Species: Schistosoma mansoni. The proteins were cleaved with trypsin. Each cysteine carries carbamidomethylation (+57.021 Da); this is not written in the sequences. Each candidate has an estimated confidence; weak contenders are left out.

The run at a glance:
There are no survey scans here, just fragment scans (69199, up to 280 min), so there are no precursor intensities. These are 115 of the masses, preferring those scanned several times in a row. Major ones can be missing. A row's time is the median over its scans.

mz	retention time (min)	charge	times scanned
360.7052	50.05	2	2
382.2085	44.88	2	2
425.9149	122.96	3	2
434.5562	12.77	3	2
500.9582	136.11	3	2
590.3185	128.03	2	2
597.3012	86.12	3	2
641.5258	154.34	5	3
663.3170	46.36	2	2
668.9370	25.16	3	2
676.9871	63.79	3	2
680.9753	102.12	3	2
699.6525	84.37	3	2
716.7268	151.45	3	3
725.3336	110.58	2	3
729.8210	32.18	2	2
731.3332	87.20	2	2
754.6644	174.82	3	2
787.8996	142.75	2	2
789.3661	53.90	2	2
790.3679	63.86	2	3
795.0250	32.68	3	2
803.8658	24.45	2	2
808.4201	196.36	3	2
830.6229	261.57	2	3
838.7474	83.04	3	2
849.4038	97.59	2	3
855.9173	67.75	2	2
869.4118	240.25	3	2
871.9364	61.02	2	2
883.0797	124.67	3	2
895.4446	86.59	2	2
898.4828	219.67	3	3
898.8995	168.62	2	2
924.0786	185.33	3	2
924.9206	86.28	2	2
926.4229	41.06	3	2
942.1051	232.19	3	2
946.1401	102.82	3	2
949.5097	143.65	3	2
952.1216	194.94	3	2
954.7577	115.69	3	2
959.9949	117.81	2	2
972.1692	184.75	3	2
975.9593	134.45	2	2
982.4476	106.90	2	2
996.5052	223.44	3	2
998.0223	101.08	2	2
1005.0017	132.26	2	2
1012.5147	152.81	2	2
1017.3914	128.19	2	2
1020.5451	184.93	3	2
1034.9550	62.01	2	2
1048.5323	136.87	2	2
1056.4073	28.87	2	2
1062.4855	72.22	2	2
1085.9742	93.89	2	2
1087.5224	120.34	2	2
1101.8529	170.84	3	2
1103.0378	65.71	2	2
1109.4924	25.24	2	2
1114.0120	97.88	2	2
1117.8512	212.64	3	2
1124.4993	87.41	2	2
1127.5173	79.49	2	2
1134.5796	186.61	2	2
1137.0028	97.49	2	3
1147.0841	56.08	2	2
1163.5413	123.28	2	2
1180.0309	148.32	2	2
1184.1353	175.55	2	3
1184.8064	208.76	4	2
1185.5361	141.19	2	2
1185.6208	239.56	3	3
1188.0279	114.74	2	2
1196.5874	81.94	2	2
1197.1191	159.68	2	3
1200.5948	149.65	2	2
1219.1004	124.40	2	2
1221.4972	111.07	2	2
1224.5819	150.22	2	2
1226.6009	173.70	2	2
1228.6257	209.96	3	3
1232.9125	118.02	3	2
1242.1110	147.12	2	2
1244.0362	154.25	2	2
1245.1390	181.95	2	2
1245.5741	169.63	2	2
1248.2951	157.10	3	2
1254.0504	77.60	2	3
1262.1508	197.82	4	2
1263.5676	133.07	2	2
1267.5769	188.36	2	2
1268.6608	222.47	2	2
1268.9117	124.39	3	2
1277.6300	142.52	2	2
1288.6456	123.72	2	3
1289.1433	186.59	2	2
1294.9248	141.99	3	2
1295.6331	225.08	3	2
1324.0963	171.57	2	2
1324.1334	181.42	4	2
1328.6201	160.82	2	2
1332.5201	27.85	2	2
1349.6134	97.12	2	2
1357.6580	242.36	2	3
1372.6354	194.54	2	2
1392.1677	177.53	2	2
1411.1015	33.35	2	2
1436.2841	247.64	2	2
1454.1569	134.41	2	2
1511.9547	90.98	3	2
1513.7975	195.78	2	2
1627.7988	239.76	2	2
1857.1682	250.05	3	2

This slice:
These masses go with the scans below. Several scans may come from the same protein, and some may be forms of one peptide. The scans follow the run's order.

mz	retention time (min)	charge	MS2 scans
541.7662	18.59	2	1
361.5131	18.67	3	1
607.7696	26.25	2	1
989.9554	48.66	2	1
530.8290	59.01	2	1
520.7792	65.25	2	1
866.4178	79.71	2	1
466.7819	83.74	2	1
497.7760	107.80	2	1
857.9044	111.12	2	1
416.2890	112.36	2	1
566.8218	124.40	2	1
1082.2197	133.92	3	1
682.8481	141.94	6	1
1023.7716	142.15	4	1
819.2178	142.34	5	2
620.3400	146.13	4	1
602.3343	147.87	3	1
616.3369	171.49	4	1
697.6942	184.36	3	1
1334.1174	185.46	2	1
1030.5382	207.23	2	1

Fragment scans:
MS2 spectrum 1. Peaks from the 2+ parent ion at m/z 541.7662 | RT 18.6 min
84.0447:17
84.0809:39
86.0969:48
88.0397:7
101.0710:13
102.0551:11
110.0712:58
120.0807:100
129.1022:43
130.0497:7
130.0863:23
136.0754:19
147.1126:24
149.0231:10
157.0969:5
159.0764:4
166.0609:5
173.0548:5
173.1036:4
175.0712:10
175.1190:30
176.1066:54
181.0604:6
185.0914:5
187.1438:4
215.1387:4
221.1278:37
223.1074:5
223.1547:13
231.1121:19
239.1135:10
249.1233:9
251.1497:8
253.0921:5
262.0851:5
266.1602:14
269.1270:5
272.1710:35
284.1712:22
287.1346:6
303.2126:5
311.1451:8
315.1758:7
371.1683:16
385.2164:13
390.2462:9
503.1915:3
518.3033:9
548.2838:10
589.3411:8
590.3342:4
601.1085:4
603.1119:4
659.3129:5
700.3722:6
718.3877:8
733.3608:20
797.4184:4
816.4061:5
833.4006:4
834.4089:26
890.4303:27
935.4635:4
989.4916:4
What each peak is: 147.1126 is y1 +K | 284.1712 is y2 +H | 385.2164 is y3 +T | 548.2838 is y4 +Y | 733.3608 is y6 +GQ | 834.4089 is y7 +T | 935.4635 is y8 +T | 249.1233 is b2 +FT | 129.1022 is y1-H2O | 130.0863 is y1-NH3 | 266.1602 is y2-H2O | 659.3129 is y5-NH3 | 816.4061 is y7-H2O | 231.1121 is b2-H2O | 221.1278 is a2 | 159.0764 is TG internal | 239.1135 is TH internal | 287.1346 is TGQ internal | 84.0447 is imm(Q-NH3) | 84.0809 is imm(K-NH3) | 101.0710 is imm(Q) | 110.0712 is imm(H) | 120.0807 is imm(F) | 136.0754 is imm(Y)
Peptide: FTTGQYTHK (near certain, 99%)
From: Phosphatidylinositol transfer protein (A0A5K4FAB3)

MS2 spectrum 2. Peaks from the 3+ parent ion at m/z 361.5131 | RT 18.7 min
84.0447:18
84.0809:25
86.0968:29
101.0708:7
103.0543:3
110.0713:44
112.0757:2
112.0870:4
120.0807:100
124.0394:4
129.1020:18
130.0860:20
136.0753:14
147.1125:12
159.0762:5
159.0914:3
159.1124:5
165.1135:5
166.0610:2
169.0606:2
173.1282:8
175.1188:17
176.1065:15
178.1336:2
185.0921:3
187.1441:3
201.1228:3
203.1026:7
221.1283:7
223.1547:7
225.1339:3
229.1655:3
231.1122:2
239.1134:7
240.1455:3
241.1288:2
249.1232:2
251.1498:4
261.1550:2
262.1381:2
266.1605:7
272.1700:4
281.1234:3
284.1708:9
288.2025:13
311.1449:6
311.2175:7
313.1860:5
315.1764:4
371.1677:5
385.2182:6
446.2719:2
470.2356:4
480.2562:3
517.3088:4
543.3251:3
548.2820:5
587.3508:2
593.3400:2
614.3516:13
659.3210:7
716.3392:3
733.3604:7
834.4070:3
Same neutral mass as scan 1, at another charge and at about the same time. Shared peaks include that scan's b2, y1, y2, y3, y4, y6 and y7.
What each peak is: 147.1125 is y1 +K | 284.1708 is y2 +H | 385.2182 is y3 +T | 548.2820 is y4 +Y | 733.3604 is y6 +GQ | 834.4070 is y7 +T | 249.1232 is b2 +FT | 129.1020 is y1-H2O | 130.0860 is y1-NH3 | 266.1605 is y2-H2O | 716.3392 is y6-NH3 | 231.1122 is b2-H2O | 221.1283 is a2 | 159.0762 is TG internal | 185.0921 is TT-H2O internal | 203.1026 is TT internal | 239.1134 is TH internal | 84.0447 is imm(Q-NH3) | 84.0809 is imm(K-NH3) | 101.0708 is imm(Q) | 110.0713 is imm(H) | 120.0807 is imm(F) | 136.0753 is imm(Y)
Peptide: FTTGQYTHK (near certain, 99%)
From: Phosphatidylinositol transfer protein (A0A5K4FAB3)

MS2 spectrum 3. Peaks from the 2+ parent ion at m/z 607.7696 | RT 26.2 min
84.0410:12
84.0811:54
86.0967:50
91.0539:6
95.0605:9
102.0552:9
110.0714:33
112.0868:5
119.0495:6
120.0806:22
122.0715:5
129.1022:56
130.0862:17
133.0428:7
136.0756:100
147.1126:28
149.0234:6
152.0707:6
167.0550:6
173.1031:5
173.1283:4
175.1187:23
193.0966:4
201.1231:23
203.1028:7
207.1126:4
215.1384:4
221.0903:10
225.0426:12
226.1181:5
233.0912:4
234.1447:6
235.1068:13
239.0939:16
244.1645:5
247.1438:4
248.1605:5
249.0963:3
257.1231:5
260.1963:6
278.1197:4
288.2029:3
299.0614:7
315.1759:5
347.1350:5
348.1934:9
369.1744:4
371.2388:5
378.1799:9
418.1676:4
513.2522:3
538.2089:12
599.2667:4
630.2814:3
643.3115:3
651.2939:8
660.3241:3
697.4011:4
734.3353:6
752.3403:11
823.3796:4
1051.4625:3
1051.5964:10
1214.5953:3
What each peak is: 147.1126 is y1 +K | 378.1799 is y3 +CA | 538.2089 is y4 +C | 651.2939 is y5 +L | 752.3403 is y6 +T | 823.3796 is y7 +A | 1051.4625 is y10 +GGN | 221.0903 is b2 +YG | 129.1022 is y1-H2O | 130.0862 is y1-NH3 | 201.1231 is y2-NH3 | 734.3353 is y6-H2O | 193.0966 is a2 | 84.0811 is imm(K-NH3) | 86.0967 is imm(L/I) | 133.0428 is imm(C(cam)) | 136.0756 is imm(Y)
Peptide: YGGNATLCCAK (near certain, 99%)
From: Phosphorylase b kinase regulatory subunit (A0A3Q0KPK2)

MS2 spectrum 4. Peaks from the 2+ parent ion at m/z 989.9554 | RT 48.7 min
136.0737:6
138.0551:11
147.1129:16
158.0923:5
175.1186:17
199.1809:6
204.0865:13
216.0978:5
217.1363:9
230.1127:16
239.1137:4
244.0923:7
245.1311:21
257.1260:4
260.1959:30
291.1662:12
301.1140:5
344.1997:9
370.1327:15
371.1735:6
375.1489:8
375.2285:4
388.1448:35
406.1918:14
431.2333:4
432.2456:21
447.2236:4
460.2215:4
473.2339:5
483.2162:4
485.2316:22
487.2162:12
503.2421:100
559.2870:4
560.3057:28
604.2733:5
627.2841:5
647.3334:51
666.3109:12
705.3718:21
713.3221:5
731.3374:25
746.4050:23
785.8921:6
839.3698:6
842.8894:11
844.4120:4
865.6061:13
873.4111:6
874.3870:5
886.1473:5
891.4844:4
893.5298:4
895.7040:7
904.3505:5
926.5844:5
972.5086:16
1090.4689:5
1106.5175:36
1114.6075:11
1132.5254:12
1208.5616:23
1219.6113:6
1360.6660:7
What each peak is: 147.1129 is y1 +K | 291.1662 is y3 +GS | 406.1918 is y4 +N(deam) | 503.2421 is y5 +P | 666.3109 is y6 +Y | 1106.5175 is y11 | 1219.6113 is y12 +L | 230.1127 is b2 +TQ | 873.4111 is b8 | 485.2316 is y5-H2O | 604.2733 is PGNTAY internal | 136.0737 is imm(Y)
Peptide: TQQSNSNLPGNTAYPN(deam)GSK (very likely, 90%)
From: UBX domain-containing protein 4 (A0A3Q0KDE0)

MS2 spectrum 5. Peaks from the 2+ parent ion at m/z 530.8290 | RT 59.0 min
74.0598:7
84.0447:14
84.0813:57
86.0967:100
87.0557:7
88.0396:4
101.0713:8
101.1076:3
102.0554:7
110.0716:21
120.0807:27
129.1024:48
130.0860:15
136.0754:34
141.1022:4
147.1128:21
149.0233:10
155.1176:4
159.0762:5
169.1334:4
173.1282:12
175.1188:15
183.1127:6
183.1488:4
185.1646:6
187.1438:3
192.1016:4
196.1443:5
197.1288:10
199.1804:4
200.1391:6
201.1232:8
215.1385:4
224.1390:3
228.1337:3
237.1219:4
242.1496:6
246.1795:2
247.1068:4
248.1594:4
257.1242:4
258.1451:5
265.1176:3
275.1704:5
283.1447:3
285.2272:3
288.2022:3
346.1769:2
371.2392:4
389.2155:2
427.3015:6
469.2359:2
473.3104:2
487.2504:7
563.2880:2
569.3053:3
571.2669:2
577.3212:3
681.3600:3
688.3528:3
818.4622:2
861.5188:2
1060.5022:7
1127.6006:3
What each peak is: 147.1128 is y1 +K | 246.1795 is y2 +V | 473.3104 is y4 +LN | 861.5188 is y7 +FLQ | 200.1391 is b2 +KA | 129.1024 is y1-H2O | 130.0860 is y1-NH3 | 183.1127 is b2-NH3 | 101.1076 is a1 | 389.2155 is FLQ internal | 84.0447 is imm(Q-NH3) | 84.0813 is imm(K-NH3) | 86.0967 is imm(L/I) | 87.0557 is imm(N) | 101.0713 is imm(Q) | 120.0807 is imm(F)
Peptide: KAFLQLNVK (near certain, 99%)
From: Glucose transport protein (GTP1, Q26579)

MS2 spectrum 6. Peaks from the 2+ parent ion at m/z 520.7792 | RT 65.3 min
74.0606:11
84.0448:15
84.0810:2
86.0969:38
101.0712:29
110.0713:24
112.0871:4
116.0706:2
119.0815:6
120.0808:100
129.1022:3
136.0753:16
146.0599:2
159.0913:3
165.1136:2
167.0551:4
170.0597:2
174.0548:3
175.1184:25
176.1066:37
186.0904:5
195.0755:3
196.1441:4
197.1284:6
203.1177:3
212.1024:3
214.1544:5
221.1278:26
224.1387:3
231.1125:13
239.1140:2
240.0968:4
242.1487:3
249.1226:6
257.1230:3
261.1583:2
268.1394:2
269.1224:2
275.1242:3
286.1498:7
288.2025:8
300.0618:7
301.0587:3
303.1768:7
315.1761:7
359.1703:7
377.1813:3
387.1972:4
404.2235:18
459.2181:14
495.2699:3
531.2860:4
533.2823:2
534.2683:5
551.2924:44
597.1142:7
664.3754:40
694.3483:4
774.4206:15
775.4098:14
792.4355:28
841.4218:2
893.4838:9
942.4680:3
What each peak is: 175.1184 is y1 +R | 303.1768 is y2 +Q | 404.2235 is y3 +T | 551.2924 is y4 +F | 664.3754 is y5 +L | 792.4355 is y6 +Q | 893.4838 is y7 +T | 249.1226 is b2 +FT | 377.1813 is b3 +Q | 286.1498 is y2-NH3 | 387.1972 is y3-NH3 | 533.2823 is y4-H2O | 534.2683 is y4-NH3 | 774.4206 is y6-H2O | 775.4098 is y6-NH3 | 231.1125 is b2-H2O | 359.1703 is b3-H2O | 221.1278 is a2 | 214.1544 is QL-CO internal | 242.1487 is QL internal | 261.1583 is LF internal | 74.0606 is imm(T) | 84.0448 is imm(Q-NH3) | 86.0969 is imm(L/I) | 101.0712 is imm(Q) | 112.0871 is imm(R-NH3) | 120.0808 is imm(F)
Peptide: FTQLFTQR (near certain, 99%)
From: Glucose transport protein (GTP1, Q26579)

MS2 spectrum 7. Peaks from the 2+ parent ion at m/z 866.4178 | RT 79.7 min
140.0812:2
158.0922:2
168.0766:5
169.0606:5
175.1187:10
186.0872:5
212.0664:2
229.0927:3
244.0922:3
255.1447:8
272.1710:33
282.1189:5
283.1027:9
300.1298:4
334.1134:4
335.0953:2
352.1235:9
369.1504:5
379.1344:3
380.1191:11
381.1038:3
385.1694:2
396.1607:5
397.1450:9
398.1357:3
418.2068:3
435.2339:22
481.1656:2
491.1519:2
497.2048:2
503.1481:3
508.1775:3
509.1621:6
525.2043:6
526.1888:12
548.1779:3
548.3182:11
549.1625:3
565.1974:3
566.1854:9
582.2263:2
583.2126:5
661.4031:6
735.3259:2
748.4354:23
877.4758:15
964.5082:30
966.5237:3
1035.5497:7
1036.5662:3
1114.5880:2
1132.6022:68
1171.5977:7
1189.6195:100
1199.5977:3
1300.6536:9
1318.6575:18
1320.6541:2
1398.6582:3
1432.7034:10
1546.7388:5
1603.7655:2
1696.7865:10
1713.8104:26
What each peak is: 175.1187 is y1 +R | 272.1710 is y2 +P | 435.2339 is y3 +Y | 548.3182 is y4 +L | 661.4031 is y5 +L | 748.4354 is y6 +S | 877.4758 is y7 +E | 964.5082 is y8 +S | 1035.5497 is y9 +A | 1132.6022 is y10 +P | 1189.6195 is y11 +G | 1318.6575 is y12 +E | 1432.7034 is y13 +N | 1546.7388 is y14 +N | 1603.7655 is y15 +G | 186.0872 is b2 +QG | 300.1298 is b3 +N | 255.1447 is y2-NH3 | 418.2068 is y3-NH3 | 1114.5880 is y10-H2O | 1300.6536 is y12-H2O | 168.0766 is b2-H2O | 169.0606 is b2-NH3 | 282.1189 is b3-H2O | 283.1027 is b3-NH3 | 396.1607 is b4-H2O | 397.1450 is b4-NH3 | 525.2043 is b5-H2O | 526.1888 is b5-NH3 | 582.2263 is b6-H2O | 583.2126 is b6-NH3 | 158.0922 is a2 | 229.0927 is NN internal | 244.0922 is NE internal | 385.1694 is PASE internal
Peptide: QGNNEGPASESLLYPR (near certain, 99%)
From: Glucose transport protein (GTP1, Q26579)

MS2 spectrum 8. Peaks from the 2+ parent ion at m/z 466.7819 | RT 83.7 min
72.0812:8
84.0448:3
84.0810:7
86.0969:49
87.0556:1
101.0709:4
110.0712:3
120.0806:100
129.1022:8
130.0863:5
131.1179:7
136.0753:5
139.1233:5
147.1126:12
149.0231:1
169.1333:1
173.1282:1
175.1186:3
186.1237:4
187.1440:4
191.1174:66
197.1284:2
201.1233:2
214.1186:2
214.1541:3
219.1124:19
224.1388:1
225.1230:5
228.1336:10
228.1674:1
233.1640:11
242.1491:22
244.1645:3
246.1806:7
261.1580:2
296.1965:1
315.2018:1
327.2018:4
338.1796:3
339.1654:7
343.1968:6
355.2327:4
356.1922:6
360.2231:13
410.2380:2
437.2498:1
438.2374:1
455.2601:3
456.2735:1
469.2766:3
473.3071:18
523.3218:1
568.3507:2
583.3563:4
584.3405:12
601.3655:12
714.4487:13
Relative to scan 5, this peptide measures about 128.09 Da lighter. Recurring here: that scan's y1, y2 and y4.
What each peak is: 147.1126 is y1 +K | 246.1806 is y2 +V | 360.2231 is y3 +N | 473.3071 is y4 +L | 601.3655 is y5 +Q | 714.4487 is y6 +L | 219.1124 is b2 +AF | 129.1022 is y1-H2O | 130.0863 is y1-NH3 | 343.1968 is y3-NH3 | 584.3405 is y5-NH3 | 191.1174 is a2 | 186.1237 is NV-CO internal | 214.1186 is NV internal | 214.1541 is LQ-CO internal | 228.1336 is LN internal | 233.1640 is FL-CO internal | 242.1491 is LQ internal | 261.1580 is FL internal | 327.2018 is LNV internal | 355.2327 is LQL internal | 356.1922 is QLN internal | 455.2601 is QLNV internal | 469.2766 is LQLN internal | 72.0812 is imm(V) | 84.0448 is imm(Q-NH3) | 84.0810 is imm(K-NH3) | 86.0969 is imm(L/I) | 87.0556 is imm(N) | 101.0709 is imm(Q) | 120.0806 is imm(F)
Peptide: AFLQLNVK (near certain, 99%)
From: Glucose transport protein (GTP1, Q26579)

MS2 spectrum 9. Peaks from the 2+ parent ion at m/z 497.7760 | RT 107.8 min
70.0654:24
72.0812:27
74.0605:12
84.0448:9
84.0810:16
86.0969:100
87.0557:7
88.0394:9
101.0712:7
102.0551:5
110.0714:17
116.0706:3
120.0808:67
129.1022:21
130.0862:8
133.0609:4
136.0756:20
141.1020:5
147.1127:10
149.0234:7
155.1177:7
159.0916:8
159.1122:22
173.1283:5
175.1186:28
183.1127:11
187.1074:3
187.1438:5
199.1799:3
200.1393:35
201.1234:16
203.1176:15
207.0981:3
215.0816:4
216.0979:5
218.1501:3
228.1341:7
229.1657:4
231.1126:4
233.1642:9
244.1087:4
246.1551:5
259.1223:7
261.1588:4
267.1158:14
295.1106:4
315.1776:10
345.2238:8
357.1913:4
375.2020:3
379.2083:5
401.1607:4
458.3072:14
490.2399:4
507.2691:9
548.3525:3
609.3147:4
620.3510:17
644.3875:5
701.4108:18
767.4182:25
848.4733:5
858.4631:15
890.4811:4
What each peak is: 175.1186 is y1 +R | 379.2083 is y3 +GF | 507.2691 is y4 +Q | 620.3510 is y5 +L | 767.4182 is y6 +F | 228.1341 is b2 +NL | 375.2020 is b3 +F | 490.2399 is y4-NH3 | 357.1913 is b3-H2O | 87.0557 is a1 | 200.1393 is a2 | 233.1642 is LF-CO internal | 261.1588 is LF internal | 84.0448 is imm(Q-NH3) | 86.0969 is imm(L/I) | 101.0712 is imm(Q) | 120.0808 is imm(F)
Peptide: NLFLQGFR (near certain, 99%)
From: UBX domain-containing protein 4 (A0A3Q0KDE0)
Likely co-fragmented peptide: M(ox)FGWLVAR, 2+, precursor 498.26. Ions: 246.1551 is y2 | 295.1106 is b2 | 345.2238 is y3 | 458.3072 is y4 | 644.3875 is y5 | 701.4108 is y6 | 848.4733 is y7

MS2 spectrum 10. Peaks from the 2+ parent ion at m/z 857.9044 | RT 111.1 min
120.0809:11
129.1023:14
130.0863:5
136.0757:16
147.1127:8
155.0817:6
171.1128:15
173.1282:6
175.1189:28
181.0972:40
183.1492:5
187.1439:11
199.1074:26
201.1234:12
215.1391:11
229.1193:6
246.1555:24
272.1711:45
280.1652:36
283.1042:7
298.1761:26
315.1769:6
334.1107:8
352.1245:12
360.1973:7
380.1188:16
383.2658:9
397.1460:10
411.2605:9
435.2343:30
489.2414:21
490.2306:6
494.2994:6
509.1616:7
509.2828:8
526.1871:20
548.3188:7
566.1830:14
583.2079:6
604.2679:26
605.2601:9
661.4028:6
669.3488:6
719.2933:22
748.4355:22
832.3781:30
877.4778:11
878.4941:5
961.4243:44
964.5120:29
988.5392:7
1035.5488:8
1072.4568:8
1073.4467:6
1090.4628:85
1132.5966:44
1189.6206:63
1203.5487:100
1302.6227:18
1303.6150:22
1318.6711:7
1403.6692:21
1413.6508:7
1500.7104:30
Against scan 7, the neutral mass is about 17.03 Da lighter. Shared peaks include that scan's y5, y6, y7, y8, y9, y10, y11 and y12. Shifted by that mass: scan 7's b3 to 283.1042.
What each peak is: 175.1189 is y1 +R | 272.1711 is y2 +P | 435.2343 is y3 +Y | 548.3188 is y4 +L | 661.4028 is y5 +L | 748.4355 is y6 +S | 877.4778 is y7 +E | 964.5120 is y8 +S | 1035.5488 is y9 +A | 1132.5966 is y10 +P | 1189.6206 is y11 +G | 1318.6711 is y12 +E | 283.1042 is b3 +(pyro)-QGN | 397.1460 is b4 +N | 526.1871 is b5 +E | 583.2079 is b6 +G | 380.1188 is b4-NH3 | 509.1616 is b5-NH3 | 566.1830 is b6-NH3 | 136.0757 is imm(Y)
Peptide: (pyro)-QGNNEGPASESLLYPR (near certain, 99%)
From: Glucose transport protein (GTP1, Q26579)

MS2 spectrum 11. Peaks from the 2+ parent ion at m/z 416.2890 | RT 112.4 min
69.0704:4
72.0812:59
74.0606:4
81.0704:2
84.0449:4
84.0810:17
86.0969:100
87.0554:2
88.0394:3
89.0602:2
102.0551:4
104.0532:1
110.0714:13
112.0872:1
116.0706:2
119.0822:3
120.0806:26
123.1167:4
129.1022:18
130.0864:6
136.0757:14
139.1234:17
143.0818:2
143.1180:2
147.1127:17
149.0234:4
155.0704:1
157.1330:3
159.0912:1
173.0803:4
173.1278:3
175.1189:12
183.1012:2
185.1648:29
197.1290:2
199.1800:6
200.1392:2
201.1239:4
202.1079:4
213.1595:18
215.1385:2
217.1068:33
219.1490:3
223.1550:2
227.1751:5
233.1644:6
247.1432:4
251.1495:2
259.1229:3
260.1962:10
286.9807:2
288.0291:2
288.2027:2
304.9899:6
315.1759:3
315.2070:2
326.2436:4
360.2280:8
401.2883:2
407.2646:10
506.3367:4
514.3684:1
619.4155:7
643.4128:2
What each peak is: 147.1127 is y1 +K | 260.1962 is y2 +I | 407.2646 is y3 +F | 506.3367 is y4 +V | 619.4155 is y5 +L | 213.1595 is b2 +VL | 326.2436 is b3 +L | 129.1022 is y1-H2O | 130.0864 is y1-NH3 | 185.1648 is a2 | 199.1800 is LL-CO internal | 219.1490 is VF-CO internal | 227.1751 is LL internal | 247.1432 is VF internal | 360.2280 is LVF internal | 72.0812 is imm(V) | 84.0810 is imm(K-NH3) | 86.0969 is imm(L/I) | 120.0806 is imm(F)
Peptide: VLLVFIK (near certain, 99%)
From: UBX domain-containing protein 4 (A0A3Q0KDE0)

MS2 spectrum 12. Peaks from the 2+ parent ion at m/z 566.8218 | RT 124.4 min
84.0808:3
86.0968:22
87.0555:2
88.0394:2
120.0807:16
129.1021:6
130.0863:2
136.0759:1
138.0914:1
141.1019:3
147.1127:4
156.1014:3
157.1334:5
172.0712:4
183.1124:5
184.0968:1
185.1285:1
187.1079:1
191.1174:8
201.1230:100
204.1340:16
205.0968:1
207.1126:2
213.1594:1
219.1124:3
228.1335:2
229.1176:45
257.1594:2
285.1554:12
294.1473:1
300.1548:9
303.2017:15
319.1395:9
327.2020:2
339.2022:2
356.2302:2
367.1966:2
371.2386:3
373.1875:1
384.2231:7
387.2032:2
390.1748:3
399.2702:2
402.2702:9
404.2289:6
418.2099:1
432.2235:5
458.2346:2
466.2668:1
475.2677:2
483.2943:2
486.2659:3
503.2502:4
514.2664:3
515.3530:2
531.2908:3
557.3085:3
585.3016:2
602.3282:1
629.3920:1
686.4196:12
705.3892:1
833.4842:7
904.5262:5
What each peak is: 147.1127 is y1 +K | 204.1340 is y2 +G | 303.2017 is y3 +V | 402.2702 is y4 +V | 515.3530 is y5 +I | 629.3920 is y6 +N | 686.4196 is y7 +G | 833.4842 is y8 +F | 904.5262 is y9 +A | 229.1176 is b2 +DL | 300.1548 is b3 +A | 129.1021 is y1-H2O | 130.0863 is y1-NH3 | 187.1079 is y2-NH3 | 88.0394 is a1 | 201.1230 is a2 | 157.1334 is LA-CO internal | 172.0712 is GN internal | 185.1285 is LA internal | 191.1174 is AF-CO internal | 205.0968 is FG internal | 213.1594 is IV internal | 219.1124 is AF internal | 228.1335 is NI internal | 285.1554 is GNI internal | 319.1395 is FGN internal | 327.2020 is NIV internal | 384.2231 is GNIV internal | 390.1748 is AFGN internal | 432.2235 is FGNI internal | 84.0808 is imm(K-NH3) | 86.0968 is imm(L/I) | 87.0555 is imm(N) | 120.0807 is imm(F)
Peptide: DLAFGNIVVGK (near certain, 99%)
From: Glucose transport protein (GTP1, Q26579)

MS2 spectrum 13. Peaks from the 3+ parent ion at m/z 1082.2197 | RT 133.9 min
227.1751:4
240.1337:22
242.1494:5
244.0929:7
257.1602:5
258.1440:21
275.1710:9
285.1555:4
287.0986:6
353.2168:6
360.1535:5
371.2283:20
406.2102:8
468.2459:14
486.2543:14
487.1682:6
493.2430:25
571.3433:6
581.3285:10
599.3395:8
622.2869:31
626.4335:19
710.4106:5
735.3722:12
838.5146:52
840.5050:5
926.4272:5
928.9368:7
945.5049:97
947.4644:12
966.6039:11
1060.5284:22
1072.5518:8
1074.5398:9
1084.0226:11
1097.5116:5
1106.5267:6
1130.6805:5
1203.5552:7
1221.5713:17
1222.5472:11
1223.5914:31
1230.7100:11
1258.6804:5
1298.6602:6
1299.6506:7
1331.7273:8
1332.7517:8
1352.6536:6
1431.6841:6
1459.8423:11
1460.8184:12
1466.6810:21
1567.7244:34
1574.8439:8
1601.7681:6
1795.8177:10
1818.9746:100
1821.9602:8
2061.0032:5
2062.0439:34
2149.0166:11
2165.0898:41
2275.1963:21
What each peak is: 626.4335 is y5 | 371.2283 is y6^2+ +D | 838.5146 is y7 +P | 966.6039 is y8 +K | 1230.7100 is y10 +TY | 1459.8423 is y12 +QT | 1574.8439 is y13 +D | 1818.9746 is y15 +PF | 2062.0439 is y17 +NE | 1072.5518 is y18-NH3^2+ | 285.1555 is GVQ internal | 287.0986 is GGGD internal | 360.1535 is PFD internal
Peptide: GETGGGDGVQILVNEPFDQTTYKPDRPLLK (very likely, 90%)
From: Phosphatidylinositol transfer protein (A0A5K4FAB3)

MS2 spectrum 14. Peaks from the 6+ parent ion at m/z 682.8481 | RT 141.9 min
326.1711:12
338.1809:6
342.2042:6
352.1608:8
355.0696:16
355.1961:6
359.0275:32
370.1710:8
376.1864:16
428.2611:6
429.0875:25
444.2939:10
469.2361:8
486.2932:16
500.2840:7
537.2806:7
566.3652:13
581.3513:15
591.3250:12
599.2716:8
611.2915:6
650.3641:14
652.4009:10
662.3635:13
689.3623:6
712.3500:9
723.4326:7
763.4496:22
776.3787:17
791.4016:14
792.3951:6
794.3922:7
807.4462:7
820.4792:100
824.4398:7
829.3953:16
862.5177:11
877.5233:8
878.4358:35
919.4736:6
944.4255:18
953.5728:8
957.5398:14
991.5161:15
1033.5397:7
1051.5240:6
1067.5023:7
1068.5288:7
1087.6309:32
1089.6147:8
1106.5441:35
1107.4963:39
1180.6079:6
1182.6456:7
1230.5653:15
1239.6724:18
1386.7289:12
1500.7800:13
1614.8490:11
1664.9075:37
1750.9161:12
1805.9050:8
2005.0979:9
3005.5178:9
What each peak is: 444.2939 is y4 | 581.3513 is y5 +H | 652.4009 is y6 +A | 723.4326 is y7 +A | 820.4792 is y8 +P | 957.5398 is y9 +H | 1182.6456 is y11 +PQ | 1239.6724 is y12 +G | 1386.7289 is y13 +F | 1500.7800 is y14 +N | 807.4462 is y15^2+ +L | 1750.9161 is y16 +H | 3005.5178 is y27 | 1051.5240 is y28^3+ +F | 712.3500 is b7 | 370.1710 is b4-H2O | 469.2361 is b5-H2O | 326.1711 is PID internal | 376.1864 is IDF internal
Peptide: ANTTVQPIDFFNVSHQEVQSVHLNFGPQHPAAHGVLR (very likely, 90%)
From: Complex I-49kD (A0A5K4FC35)

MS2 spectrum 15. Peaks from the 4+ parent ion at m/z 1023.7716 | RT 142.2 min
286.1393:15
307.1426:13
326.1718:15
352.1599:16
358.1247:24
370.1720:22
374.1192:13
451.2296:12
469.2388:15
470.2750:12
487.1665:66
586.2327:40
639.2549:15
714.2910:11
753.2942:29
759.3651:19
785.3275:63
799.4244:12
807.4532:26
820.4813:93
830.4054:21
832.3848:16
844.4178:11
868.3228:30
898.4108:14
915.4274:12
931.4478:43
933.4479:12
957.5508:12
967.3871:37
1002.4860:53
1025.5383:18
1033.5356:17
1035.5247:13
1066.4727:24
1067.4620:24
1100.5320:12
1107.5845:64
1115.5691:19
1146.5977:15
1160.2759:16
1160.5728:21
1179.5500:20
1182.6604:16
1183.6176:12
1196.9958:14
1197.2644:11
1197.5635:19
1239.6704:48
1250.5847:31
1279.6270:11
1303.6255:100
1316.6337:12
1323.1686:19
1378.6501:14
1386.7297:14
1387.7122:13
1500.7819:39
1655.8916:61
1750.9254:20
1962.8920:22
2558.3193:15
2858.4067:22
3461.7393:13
Same neutral mass as scan 14, in a different charge state and at about the same time. Recurring here: that scan's y8, y9, y11, y12, y13, y14 and y16.
What each peak is: 820.4813 is y8 | 957.5508 is y9 +H | 1182.6604 is y11 +PQ | 1239.6704 is y12 +G | 1386.7297 is y13 +F | 1500.7819 is y14 +N | 1750.9254 is y16 +HL | 2558.3193 is y23 | 1323.1686 is y24^2+ +S | 2858.4067 is y26 +NV | 370.1720 is b4-H2O | 469.2388 is b5-H2O | 326.1718 is PID internal
Peptide: ANTTVQPIDFFNVSHQEVQSVHLNFGPQHPAAHGVLR (very likely, 90%)
From: Complex I-49kD (A0A5K4FC35)

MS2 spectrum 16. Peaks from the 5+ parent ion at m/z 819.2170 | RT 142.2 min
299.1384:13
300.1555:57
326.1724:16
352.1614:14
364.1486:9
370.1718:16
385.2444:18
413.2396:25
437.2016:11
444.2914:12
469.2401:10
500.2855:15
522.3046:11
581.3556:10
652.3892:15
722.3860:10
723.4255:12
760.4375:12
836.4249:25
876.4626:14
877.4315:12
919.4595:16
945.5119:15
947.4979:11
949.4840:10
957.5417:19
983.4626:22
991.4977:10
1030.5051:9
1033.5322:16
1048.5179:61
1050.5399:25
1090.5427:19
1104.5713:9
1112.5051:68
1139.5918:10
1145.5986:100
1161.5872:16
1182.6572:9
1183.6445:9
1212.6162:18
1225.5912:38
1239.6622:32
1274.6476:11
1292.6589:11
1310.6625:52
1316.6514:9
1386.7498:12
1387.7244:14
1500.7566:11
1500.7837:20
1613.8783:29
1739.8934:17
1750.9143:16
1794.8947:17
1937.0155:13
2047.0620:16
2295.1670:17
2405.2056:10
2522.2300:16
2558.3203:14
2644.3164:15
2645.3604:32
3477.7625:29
Same neutral mass as scan 14, in a different charge state and at about the same time. The peaks in common include that scan's y6, y7, y9, y11, y12, y13, y14 and y16.
What each peak is: 444.2914 is y4 | 581.3556 is y5 +H | 652.3892 is y6 +A | 723.4255 is y7 +A | 957.5417 is y9 +HP | 1182.6572 is y11 +PQ | 1239.6622 is y12 +G | 1386.7498 is y13 +F | 1500.7837 is y14 +N | 1613.8783 is y15 +L | 1750.9143 is y16 +H | 1937.0155 is y18 +SV | 2558.3203 is y23 | 2645.3604 is y24 +S | 3477.7625 is y31 | 836.4249 is b15^2+ | 2047.0620 is y19-H2O | 1794.8947 is y32-NH3^2+ | 370.1718 is b4-H2O | 469.2401 is b5-H2O | 326.1724 is PID internal
Peptide: ANTTVQPIDFFNVSHQEVQSVHLNFGPQHPAAHGVLR (very likely, 90%)
From: Complex I-49kD (A0A5K4FC35)

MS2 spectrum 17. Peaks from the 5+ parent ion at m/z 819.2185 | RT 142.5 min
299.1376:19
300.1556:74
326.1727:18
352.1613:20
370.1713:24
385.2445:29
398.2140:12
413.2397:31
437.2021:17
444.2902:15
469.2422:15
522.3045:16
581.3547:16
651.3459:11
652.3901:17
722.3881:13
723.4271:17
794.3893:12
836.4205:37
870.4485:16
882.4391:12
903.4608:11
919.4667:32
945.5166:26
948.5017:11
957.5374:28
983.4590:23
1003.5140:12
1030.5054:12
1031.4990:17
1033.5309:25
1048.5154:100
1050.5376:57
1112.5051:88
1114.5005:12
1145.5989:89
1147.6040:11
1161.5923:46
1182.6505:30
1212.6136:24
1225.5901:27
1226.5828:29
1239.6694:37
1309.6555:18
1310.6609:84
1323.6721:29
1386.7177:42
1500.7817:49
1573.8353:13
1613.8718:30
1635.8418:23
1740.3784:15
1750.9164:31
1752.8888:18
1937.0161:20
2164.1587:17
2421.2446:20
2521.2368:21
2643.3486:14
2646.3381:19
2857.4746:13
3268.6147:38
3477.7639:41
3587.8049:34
The same neutral mass as scan 15, in a different charge state and at about the same time. Recurring here: scan 15's y9, y11, y12, y13, y14 and y16.
What each peak is: 444.2902 is y4 | 581.3547 is y5 +H | 652.3901 is y6 +A | 723.4271 is y7 +A | 957.5374 is y9 +HP | 1182.6505 is y11 +PQ | 1239.6694 is y12 +G | 1386.7177 is y13 +F | 1500.7817 is y14 +N | 1613.8718 is y15 +L | 1750.9164 is y16 +H | 1937.0161 is y18 +SV | 2164.1587 is y20 +VQ | 2421.2446 is y22 +QE | 882.4391 is y24^3+ +SH | 3477.7639 is y31 | 836.4205 is b15^2+ | 3587.8049 is y32-H2O | 370.1713 is b4-H2O | 469.2422 is b5-H2O | 326.1727 is PID internal
Peptide: ANTTVQPIDFFNVSHQEVQSVHLNFGPQHPAAHGVLR (very likely, 90%)
From: Complex I-49kD (A0A5K4FC35)

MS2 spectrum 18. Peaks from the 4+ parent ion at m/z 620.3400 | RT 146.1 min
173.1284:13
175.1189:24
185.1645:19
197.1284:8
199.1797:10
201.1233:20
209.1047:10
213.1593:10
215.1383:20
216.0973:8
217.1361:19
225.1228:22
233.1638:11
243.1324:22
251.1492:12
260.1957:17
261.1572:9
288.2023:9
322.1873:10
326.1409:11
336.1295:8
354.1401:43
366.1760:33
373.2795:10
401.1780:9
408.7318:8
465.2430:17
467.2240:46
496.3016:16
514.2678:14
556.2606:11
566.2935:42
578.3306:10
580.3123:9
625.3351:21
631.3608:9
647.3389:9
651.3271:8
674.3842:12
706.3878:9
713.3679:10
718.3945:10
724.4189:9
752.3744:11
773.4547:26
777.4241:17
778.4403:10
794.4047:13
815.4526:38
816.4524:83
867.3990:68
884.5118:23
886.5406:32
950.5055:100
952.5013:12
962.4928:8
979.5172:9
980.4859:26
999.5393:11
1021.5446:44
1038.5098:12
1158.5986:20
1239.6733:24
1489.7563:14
What each peak is: 175.1189 is y1 +R | 288.2023 is y2 +L | 496.3016 is y4 +HA | 625.3351 is y5 +E | 724.4189 is y6 +V | 950.5055 is y8 +PE | 1021.5446 is y9 +A | 1158.5986 is y10 +H | 1489.7563 is y13 +AM(ox)L | 366.1760 is b3 +VEH | 465.2430 is b4 +V | 578.3306 is b5 +I | 706.3878 is b6 +Q | 777.4241 is b7 +A | 201.1233 is a2 | 1239.6733 is precursor^2+ | 322.1873 is LHA internal
Peptide: VEHVIQALVAM(ox)LHAPEVEHALR (near certain, 99%)
From: E2 ubiquitin-conjugating enzyme (G4LXI7)

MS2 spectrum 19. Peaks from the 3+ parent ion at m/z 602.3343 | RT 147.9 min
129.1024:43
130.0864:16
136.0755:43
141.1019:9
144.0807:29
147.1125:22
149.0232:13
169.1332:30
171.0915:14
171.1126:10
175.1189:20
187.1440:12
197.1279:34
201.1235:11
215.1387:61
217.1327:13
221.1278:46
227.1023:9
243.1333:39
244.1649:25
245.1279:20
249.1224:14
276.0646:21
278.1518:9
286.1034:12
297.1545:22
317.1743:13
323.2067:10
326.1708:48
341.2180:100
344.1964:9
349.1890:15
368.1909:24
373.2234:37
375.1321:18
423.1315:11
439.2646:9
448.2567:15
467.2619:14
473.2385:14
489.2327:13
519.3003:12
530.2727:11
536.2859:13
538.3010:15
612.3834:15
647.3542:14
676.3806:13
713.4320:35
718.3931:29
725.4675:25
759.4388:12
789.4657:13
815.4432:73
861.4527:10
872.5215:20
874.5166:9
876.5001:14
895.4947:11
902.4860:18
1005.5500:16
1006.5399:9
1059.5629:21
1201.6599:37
What each peak is: 147.1125 is y1 +K | 244.1649 is y2 +P | 341.2180 is y3 +P | 171.1126 is y3^2+ | 713.4320 is y6 +PFK | 876.5001 is y7 +Y | 1201.6599 is y10 +PVE | 243.1333 is b2 +IE | 129.1024 is y1-H2O | 130.0864 is y1-NH3 | 323.2067 is y3-H2O | 215.1387 is a2 | 326.1708 is PVE internal | 344.1964 is FPV internal | 373.2234 is PFK internal | 473.2385 is FPVE internal | 489.2327 is PVEY internal | 536.2859 is YPFK internal | 136.0755 is imm(Y)
Peptide: IEITFPVEYPFKPPK (near certain, 99%)
From: E2 ubiquitin-conjugating enzyme (G4LXI7)
Likely co-fragmented peptide: TFCDVLGLSPAQAVAMK, 3+, precursor 603.31. Ions: 249.1224 is b2 | 278.1518 is y2 | 349.1890 is y3 | 448.2567 is y4 | 647.3542 is y6 | 718.3931 is y7 | 815.4432 is y8

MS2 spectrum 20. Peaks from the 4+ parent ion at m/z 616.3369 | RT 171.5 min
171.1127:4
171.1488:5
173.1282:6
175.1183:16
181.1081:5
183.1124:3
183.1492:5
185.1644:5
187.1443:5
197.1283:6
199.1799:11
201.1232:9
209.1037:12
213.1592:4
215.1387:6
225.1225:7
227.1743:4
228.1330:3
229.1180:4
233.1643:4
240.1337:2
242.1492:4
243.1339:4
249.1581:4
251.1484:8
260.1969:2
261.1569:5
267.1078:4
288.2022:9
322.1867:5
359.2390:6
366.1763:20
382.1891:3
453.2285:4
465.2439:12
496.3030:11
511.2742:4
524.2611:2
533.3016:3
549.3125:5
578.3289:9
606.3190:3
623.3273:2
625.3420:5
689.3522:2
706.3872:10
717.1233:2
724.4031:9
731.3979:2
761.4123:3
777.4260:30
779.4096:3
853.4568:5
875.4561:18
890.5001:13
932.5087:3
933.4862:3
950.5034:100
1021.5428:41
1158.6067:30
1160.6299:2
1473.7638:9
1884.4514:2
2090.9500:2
Compared with scan 18, the neutral mass is about 16.01 Da lighter. Recurring here: that scan's y1, y2, y4, y5, y6, y8, y9 and y10. Moved by the same mass: scan 18's y13 to 1473.7638.
What each peak is: 175.1183 is y1 +R | 288.2022 is y2 +L | 359.2390 is y3 +A | 496.3030 is y4 +H | 625.3420 is y5 +E | 724.4031 is y6 +V | 853.4568 is y7 +E | 950.5034 is y8 +P | 1021.5428 is y9 +A | 511.2742 is y9^2+ | 1158.6067 is y10 +H | 1473.7638 is y13 +AML | 229.1180 is b2 +VE | 366.1763 is b3 +H | 465.2439 is b4 +V | 578.3289 is b5 +I | 706.3872 is b6 +Q | 777.4260 is b7 +A | 890.5001 is b8 +L | 933.4862 is y8-NH3 | 689.3522 is b6-NH3 | 201.1232 is a2 | 171.1127 is VA internal | 181.1081 is HA-CO internal | 185.1644 is VI-CO internal | 209.1037 is HA internal | 213.1592 is VI internal | 242.1492 is IQ internal | 251.1484 is LH internal | 267.1078 is EH internal | 322.1867 is LHA internal | 382.1891 is MLH internal | 453.2285 is AMLH internal
Peptide: VEHVIQALVAMLHAPEVEHALR (near certain, 99%)
From: E2 ubiquitin-conjugating enzyme (G4LXI7)

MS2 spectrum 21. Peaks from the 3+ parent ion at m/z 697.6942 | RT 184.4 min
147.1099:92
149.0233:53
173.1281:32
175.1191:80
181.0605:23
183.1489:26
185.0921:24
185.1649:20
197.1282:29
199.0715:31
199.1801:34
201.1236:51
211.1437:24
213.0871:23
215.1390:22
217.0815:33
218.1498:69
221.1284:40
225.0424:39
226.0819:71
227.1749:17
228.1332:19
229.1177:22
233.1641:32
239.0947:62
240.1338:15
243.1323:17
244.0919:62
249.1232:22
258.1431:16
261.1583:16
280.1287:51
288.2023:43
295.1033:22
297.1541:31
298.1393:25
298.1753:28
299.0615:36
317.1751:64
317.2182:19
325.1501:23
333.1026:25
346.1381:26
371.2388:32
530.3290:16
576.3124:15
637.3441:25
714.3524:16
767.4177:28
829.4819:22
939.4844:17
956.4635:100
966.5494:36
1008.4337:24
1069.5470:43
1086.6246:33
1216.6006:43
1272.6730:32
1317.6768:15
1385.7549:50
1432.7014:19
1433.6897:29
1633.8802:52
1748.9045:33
What each peak is: 147.1099 is y1 +K | 218.1498 is y2 +A | 317.2182 is y3 +V | 1086.6246 is y9 | 1272.6730 is y11 +GE | 1385.7549 is y12 +I | 1633.8802 is y14 +TF | 1748.9045 is y15 +D | 244.0919 is b2 +EN | 201.1236 is y2-NH3 | 226.0819 is b2-H2O | 325.1501 is b3-H2O
Peptide: ENVDTFIGELREEIEVAK (near certain, 99%)
From: Glucose transport protein (GTP1, Q26579)

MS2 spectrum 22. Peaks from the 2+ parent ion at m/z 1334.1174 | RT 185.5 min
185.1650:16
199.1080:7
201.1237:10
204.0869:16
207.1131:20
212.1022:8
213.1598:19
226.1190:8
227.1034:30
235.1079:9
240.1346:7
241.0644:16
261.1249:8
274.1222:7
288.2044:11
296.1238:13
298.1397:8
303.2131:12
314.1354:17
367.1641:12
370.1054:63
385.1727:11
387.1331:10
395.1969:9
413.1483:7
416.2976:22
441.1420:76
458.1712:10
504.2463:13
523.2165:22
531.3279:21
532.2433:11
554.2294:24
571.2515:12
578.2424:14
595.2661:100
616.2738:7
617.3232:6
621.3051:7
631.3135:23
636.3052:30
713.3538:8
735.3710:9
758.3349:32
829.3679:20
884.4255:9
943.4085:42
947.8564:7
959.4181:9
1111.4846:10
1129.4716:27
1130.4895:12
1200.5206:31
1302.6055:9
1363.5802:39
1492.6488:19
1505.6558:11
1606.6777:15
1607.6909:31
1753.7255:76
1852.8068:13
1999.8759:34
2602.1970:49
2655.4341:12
What each peak is: 595.2661 is y4 | 758.3349 is y5 +Y | 829.3679 is y6 +A | 943.4085 is y7 +N | 1129.4716 is y8 +W | 1200.5206 is y9 +A | 1363.5802 is y10 +Y | 1492.6488 is y11 +E | 1606.6777 is y12 +N | 1753.7255 is y13 +F | 1852.8068 is y14 +V | 1999.8759 is y15 +F | 213.1598 is b2 +VI | 578.2424 is y4-NH3 | 185.1650 is a2 | 296.1238 is PES-H2O internal | 298.1397 is APE internal | 314.1354 is PES internal | 385.1727 is APES internal | 532.2433 is PESAF internal
Peptide: VIAPESAFVFNEYAWNAYPYCR (near certain, 99%)
From: Phosphatidylinositol transfer protein (A0A5K4FAB3)

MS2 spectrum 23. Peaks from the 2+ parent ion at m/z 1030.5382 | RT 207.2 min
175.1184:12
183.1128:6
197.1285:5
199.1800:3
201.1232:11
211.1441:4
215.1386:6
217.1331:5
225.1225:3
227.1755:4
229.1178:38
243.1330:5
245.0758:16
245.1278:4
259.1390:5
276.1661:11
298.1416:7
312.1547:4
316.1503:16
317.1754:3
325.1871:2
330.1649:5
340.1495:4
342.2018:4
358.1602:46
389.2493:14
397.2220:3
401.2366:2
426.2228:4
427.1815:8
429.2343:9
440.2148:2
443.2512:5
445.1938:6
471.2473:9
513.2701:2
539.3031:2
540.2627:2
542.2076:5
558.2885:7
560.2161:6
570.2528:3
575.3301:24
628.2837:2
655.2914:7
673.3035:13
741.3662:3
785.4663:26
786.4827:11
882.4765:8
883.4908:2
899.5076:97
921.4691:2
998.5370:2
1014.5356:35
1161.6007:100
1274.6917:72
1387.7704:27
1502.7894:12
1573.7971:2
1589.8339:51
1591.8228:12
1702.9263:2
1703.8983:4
What each peak is: 175.1184 is y1 +R | 276.1661 is y2 +T | 389.2493 is y3 +I | 575.3301 is y4 +W | 785.4663 is y6 +PI | 899.5076 is y7 +N | 1014.5356 is y8 +D | 1161.6007 is y9 +F | 1274.6917 is y10 +L | 1387.7704 is y11 +L | 1502.7894 is y12 +D | 1589.8339 is y13 +S | 1702.9263 is y14 +I | 229.1178 is b2 +LD | 358.1602 is b3 +E | 471.2473 is b4 +I | 673.3035 is b6 +SD | 259.1390 is y2-NH3 | 882.4765 is y7-NH3 | 340.1495 is b3-H2O | 540.2627 is b5-H2O | 655.2914 is b6-H2O | 201.1232 is a2 | 330.1649 is a3 | 443.2512 is a4 | 197.1285 is IT-H2O internal | 199.1800 is LL-CO internal | 211.1441 is PI internal | 215.1386 is IT internal | 225.1225 is EI-H2O internal | 227.1755 is LL internal | 243.1330 is EI internal | 245.0758 is DE internal | 298.1416 is ISD-H2O internal | 316.1503 is ISD internal | 325.1871 is NPI internal | 342.2018 is DLL internal | 397.2220 is PIW internal | 429.2343 is ISDL internal | 440.2148 is DNPI internal | 445.1938 is DEIS internal
Peptide: LDEISDLLFDNPIWITR (near certain, 99%)
From: Complex I-49kD (A0A5K4FC35)

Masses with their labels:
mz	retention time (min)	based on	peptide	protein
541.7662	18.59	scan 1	FTTGQYTHK	Phosphatidylinositol transfer protein (A0A5K4FAB3)
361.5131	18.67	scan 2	FTTGQYTHK	Phosphatidylinositol transfer protein (A0A5K4FAB3)
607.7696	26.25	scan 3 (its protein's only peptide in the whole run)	YGGNATLCCAK	Phosphorylase b kinase regulatory subunit (A0A3Q0KPK2) (rests on one peptide)
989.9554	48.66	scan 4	TQQSNSNLPGNTAYPN(deam)GSK	UBX domain-containing protein 4 (A0A3Q0KDE0)
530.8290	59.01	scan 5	KAFLQLNVK	GTP1
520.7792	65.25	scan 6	FTQLFTQR	GTP1
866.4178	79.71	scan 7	QGNNEGPASESLLYPR	GTP1
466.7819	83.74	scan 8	AFLQLNVK	GTP1
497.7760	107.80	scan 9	NLFLQGFR	UBX domain-containing protein 4 (A0A3Q0KDE0)
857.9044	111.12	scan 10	(pyro)-QGNNEGPASESLLYPR	GTP1
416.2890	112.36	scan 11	VLLVFIK	UBX domain-containing protein 4 (A0A3Q0KDE0)
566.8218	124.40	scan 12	DLAFGNIVVGK	GTP1
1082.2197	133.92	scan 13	GETGGGDGVQILVNEPFDQTTYKPDRPLLK	Phosphatidylinositol transfer protein (A0A5K4FAB3)
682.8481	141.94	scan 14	ANTTVQPIDFFNVSHQEVQSVHLNFGPQHPAAHGVLR	Complex I-49kD (A0A5K4FC35)
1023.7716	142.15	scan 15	ANTTVQPIDFFNVSHQEVQSVHLNFGPQHPAAHGVLR	Complex I-49kD (A0A5K4FC35)
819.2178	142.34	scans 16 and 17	ANTTVQPIDFFNVSHQEVQSVHLNFGPQHPAAHGVLR	Complex I-49kD (A0A5K4FC35)
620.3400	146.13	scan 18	VEHVIQALVAM(ox)LHAPEVEHALR	E2 ubiquitin-conjugating enzyme (G4LXI7)
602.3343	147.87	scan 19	IEITFPVEYPFKPPK	E2 ubiquitin-conjugating enzyme (G4LXI7)
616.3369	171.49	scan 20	VEHVIQALVAMLHAPEVEHALR	E2 ubiquitin-conjugating enzyme (G4LXI7)
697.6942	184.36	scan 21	ENVDTFIGELREEIEVAK	GTP1
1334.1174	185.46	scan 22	VIAPESAFVFNEYAWNAYPYCR	Phosphatidylinositol transfer protein (A0A5K4FAB3)
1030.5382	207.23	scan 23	LDEISDLLFDNPIWITR	Complex I-49kD (A0A5K4FC35)

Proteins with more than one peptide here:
- Scans 1, 2, 13 and 22: 3 peptides of Phosphatidylinositol transfer protein (A0A5K4FAB3). These scans cover residues 31-60, 65-73 and 87-108 of its 279 residues.
- Scans 4, 9 and 11: 3 peptides of UBX domain-containing protein 4 (A0A3Q0KDE0). These scans cover residues 21-27, 335-342 and 432-450 of its 486 residues.
- Scans 5, 6, 7, 8, 10, 12 and 21: 6 peptides of Glucose transport protein (GTP1, Q26579). These scans cover residues 224-250, 257-264, 471-481 and 497-512 of its 521 residues.
- Scans 14, 15, 16, 17 and 23: 2 peptides of Complex I-49kD (A0A5K4FC35). These scans cover residues 57-93 and 252-268 of its 460 residues.
- Scans 18, 19 and 20: 2 peptides of E2 ubiquitin-conjugating enzyme (G4LXI7). These scans cover residues 55-69 and 103-124 of its 156 residues.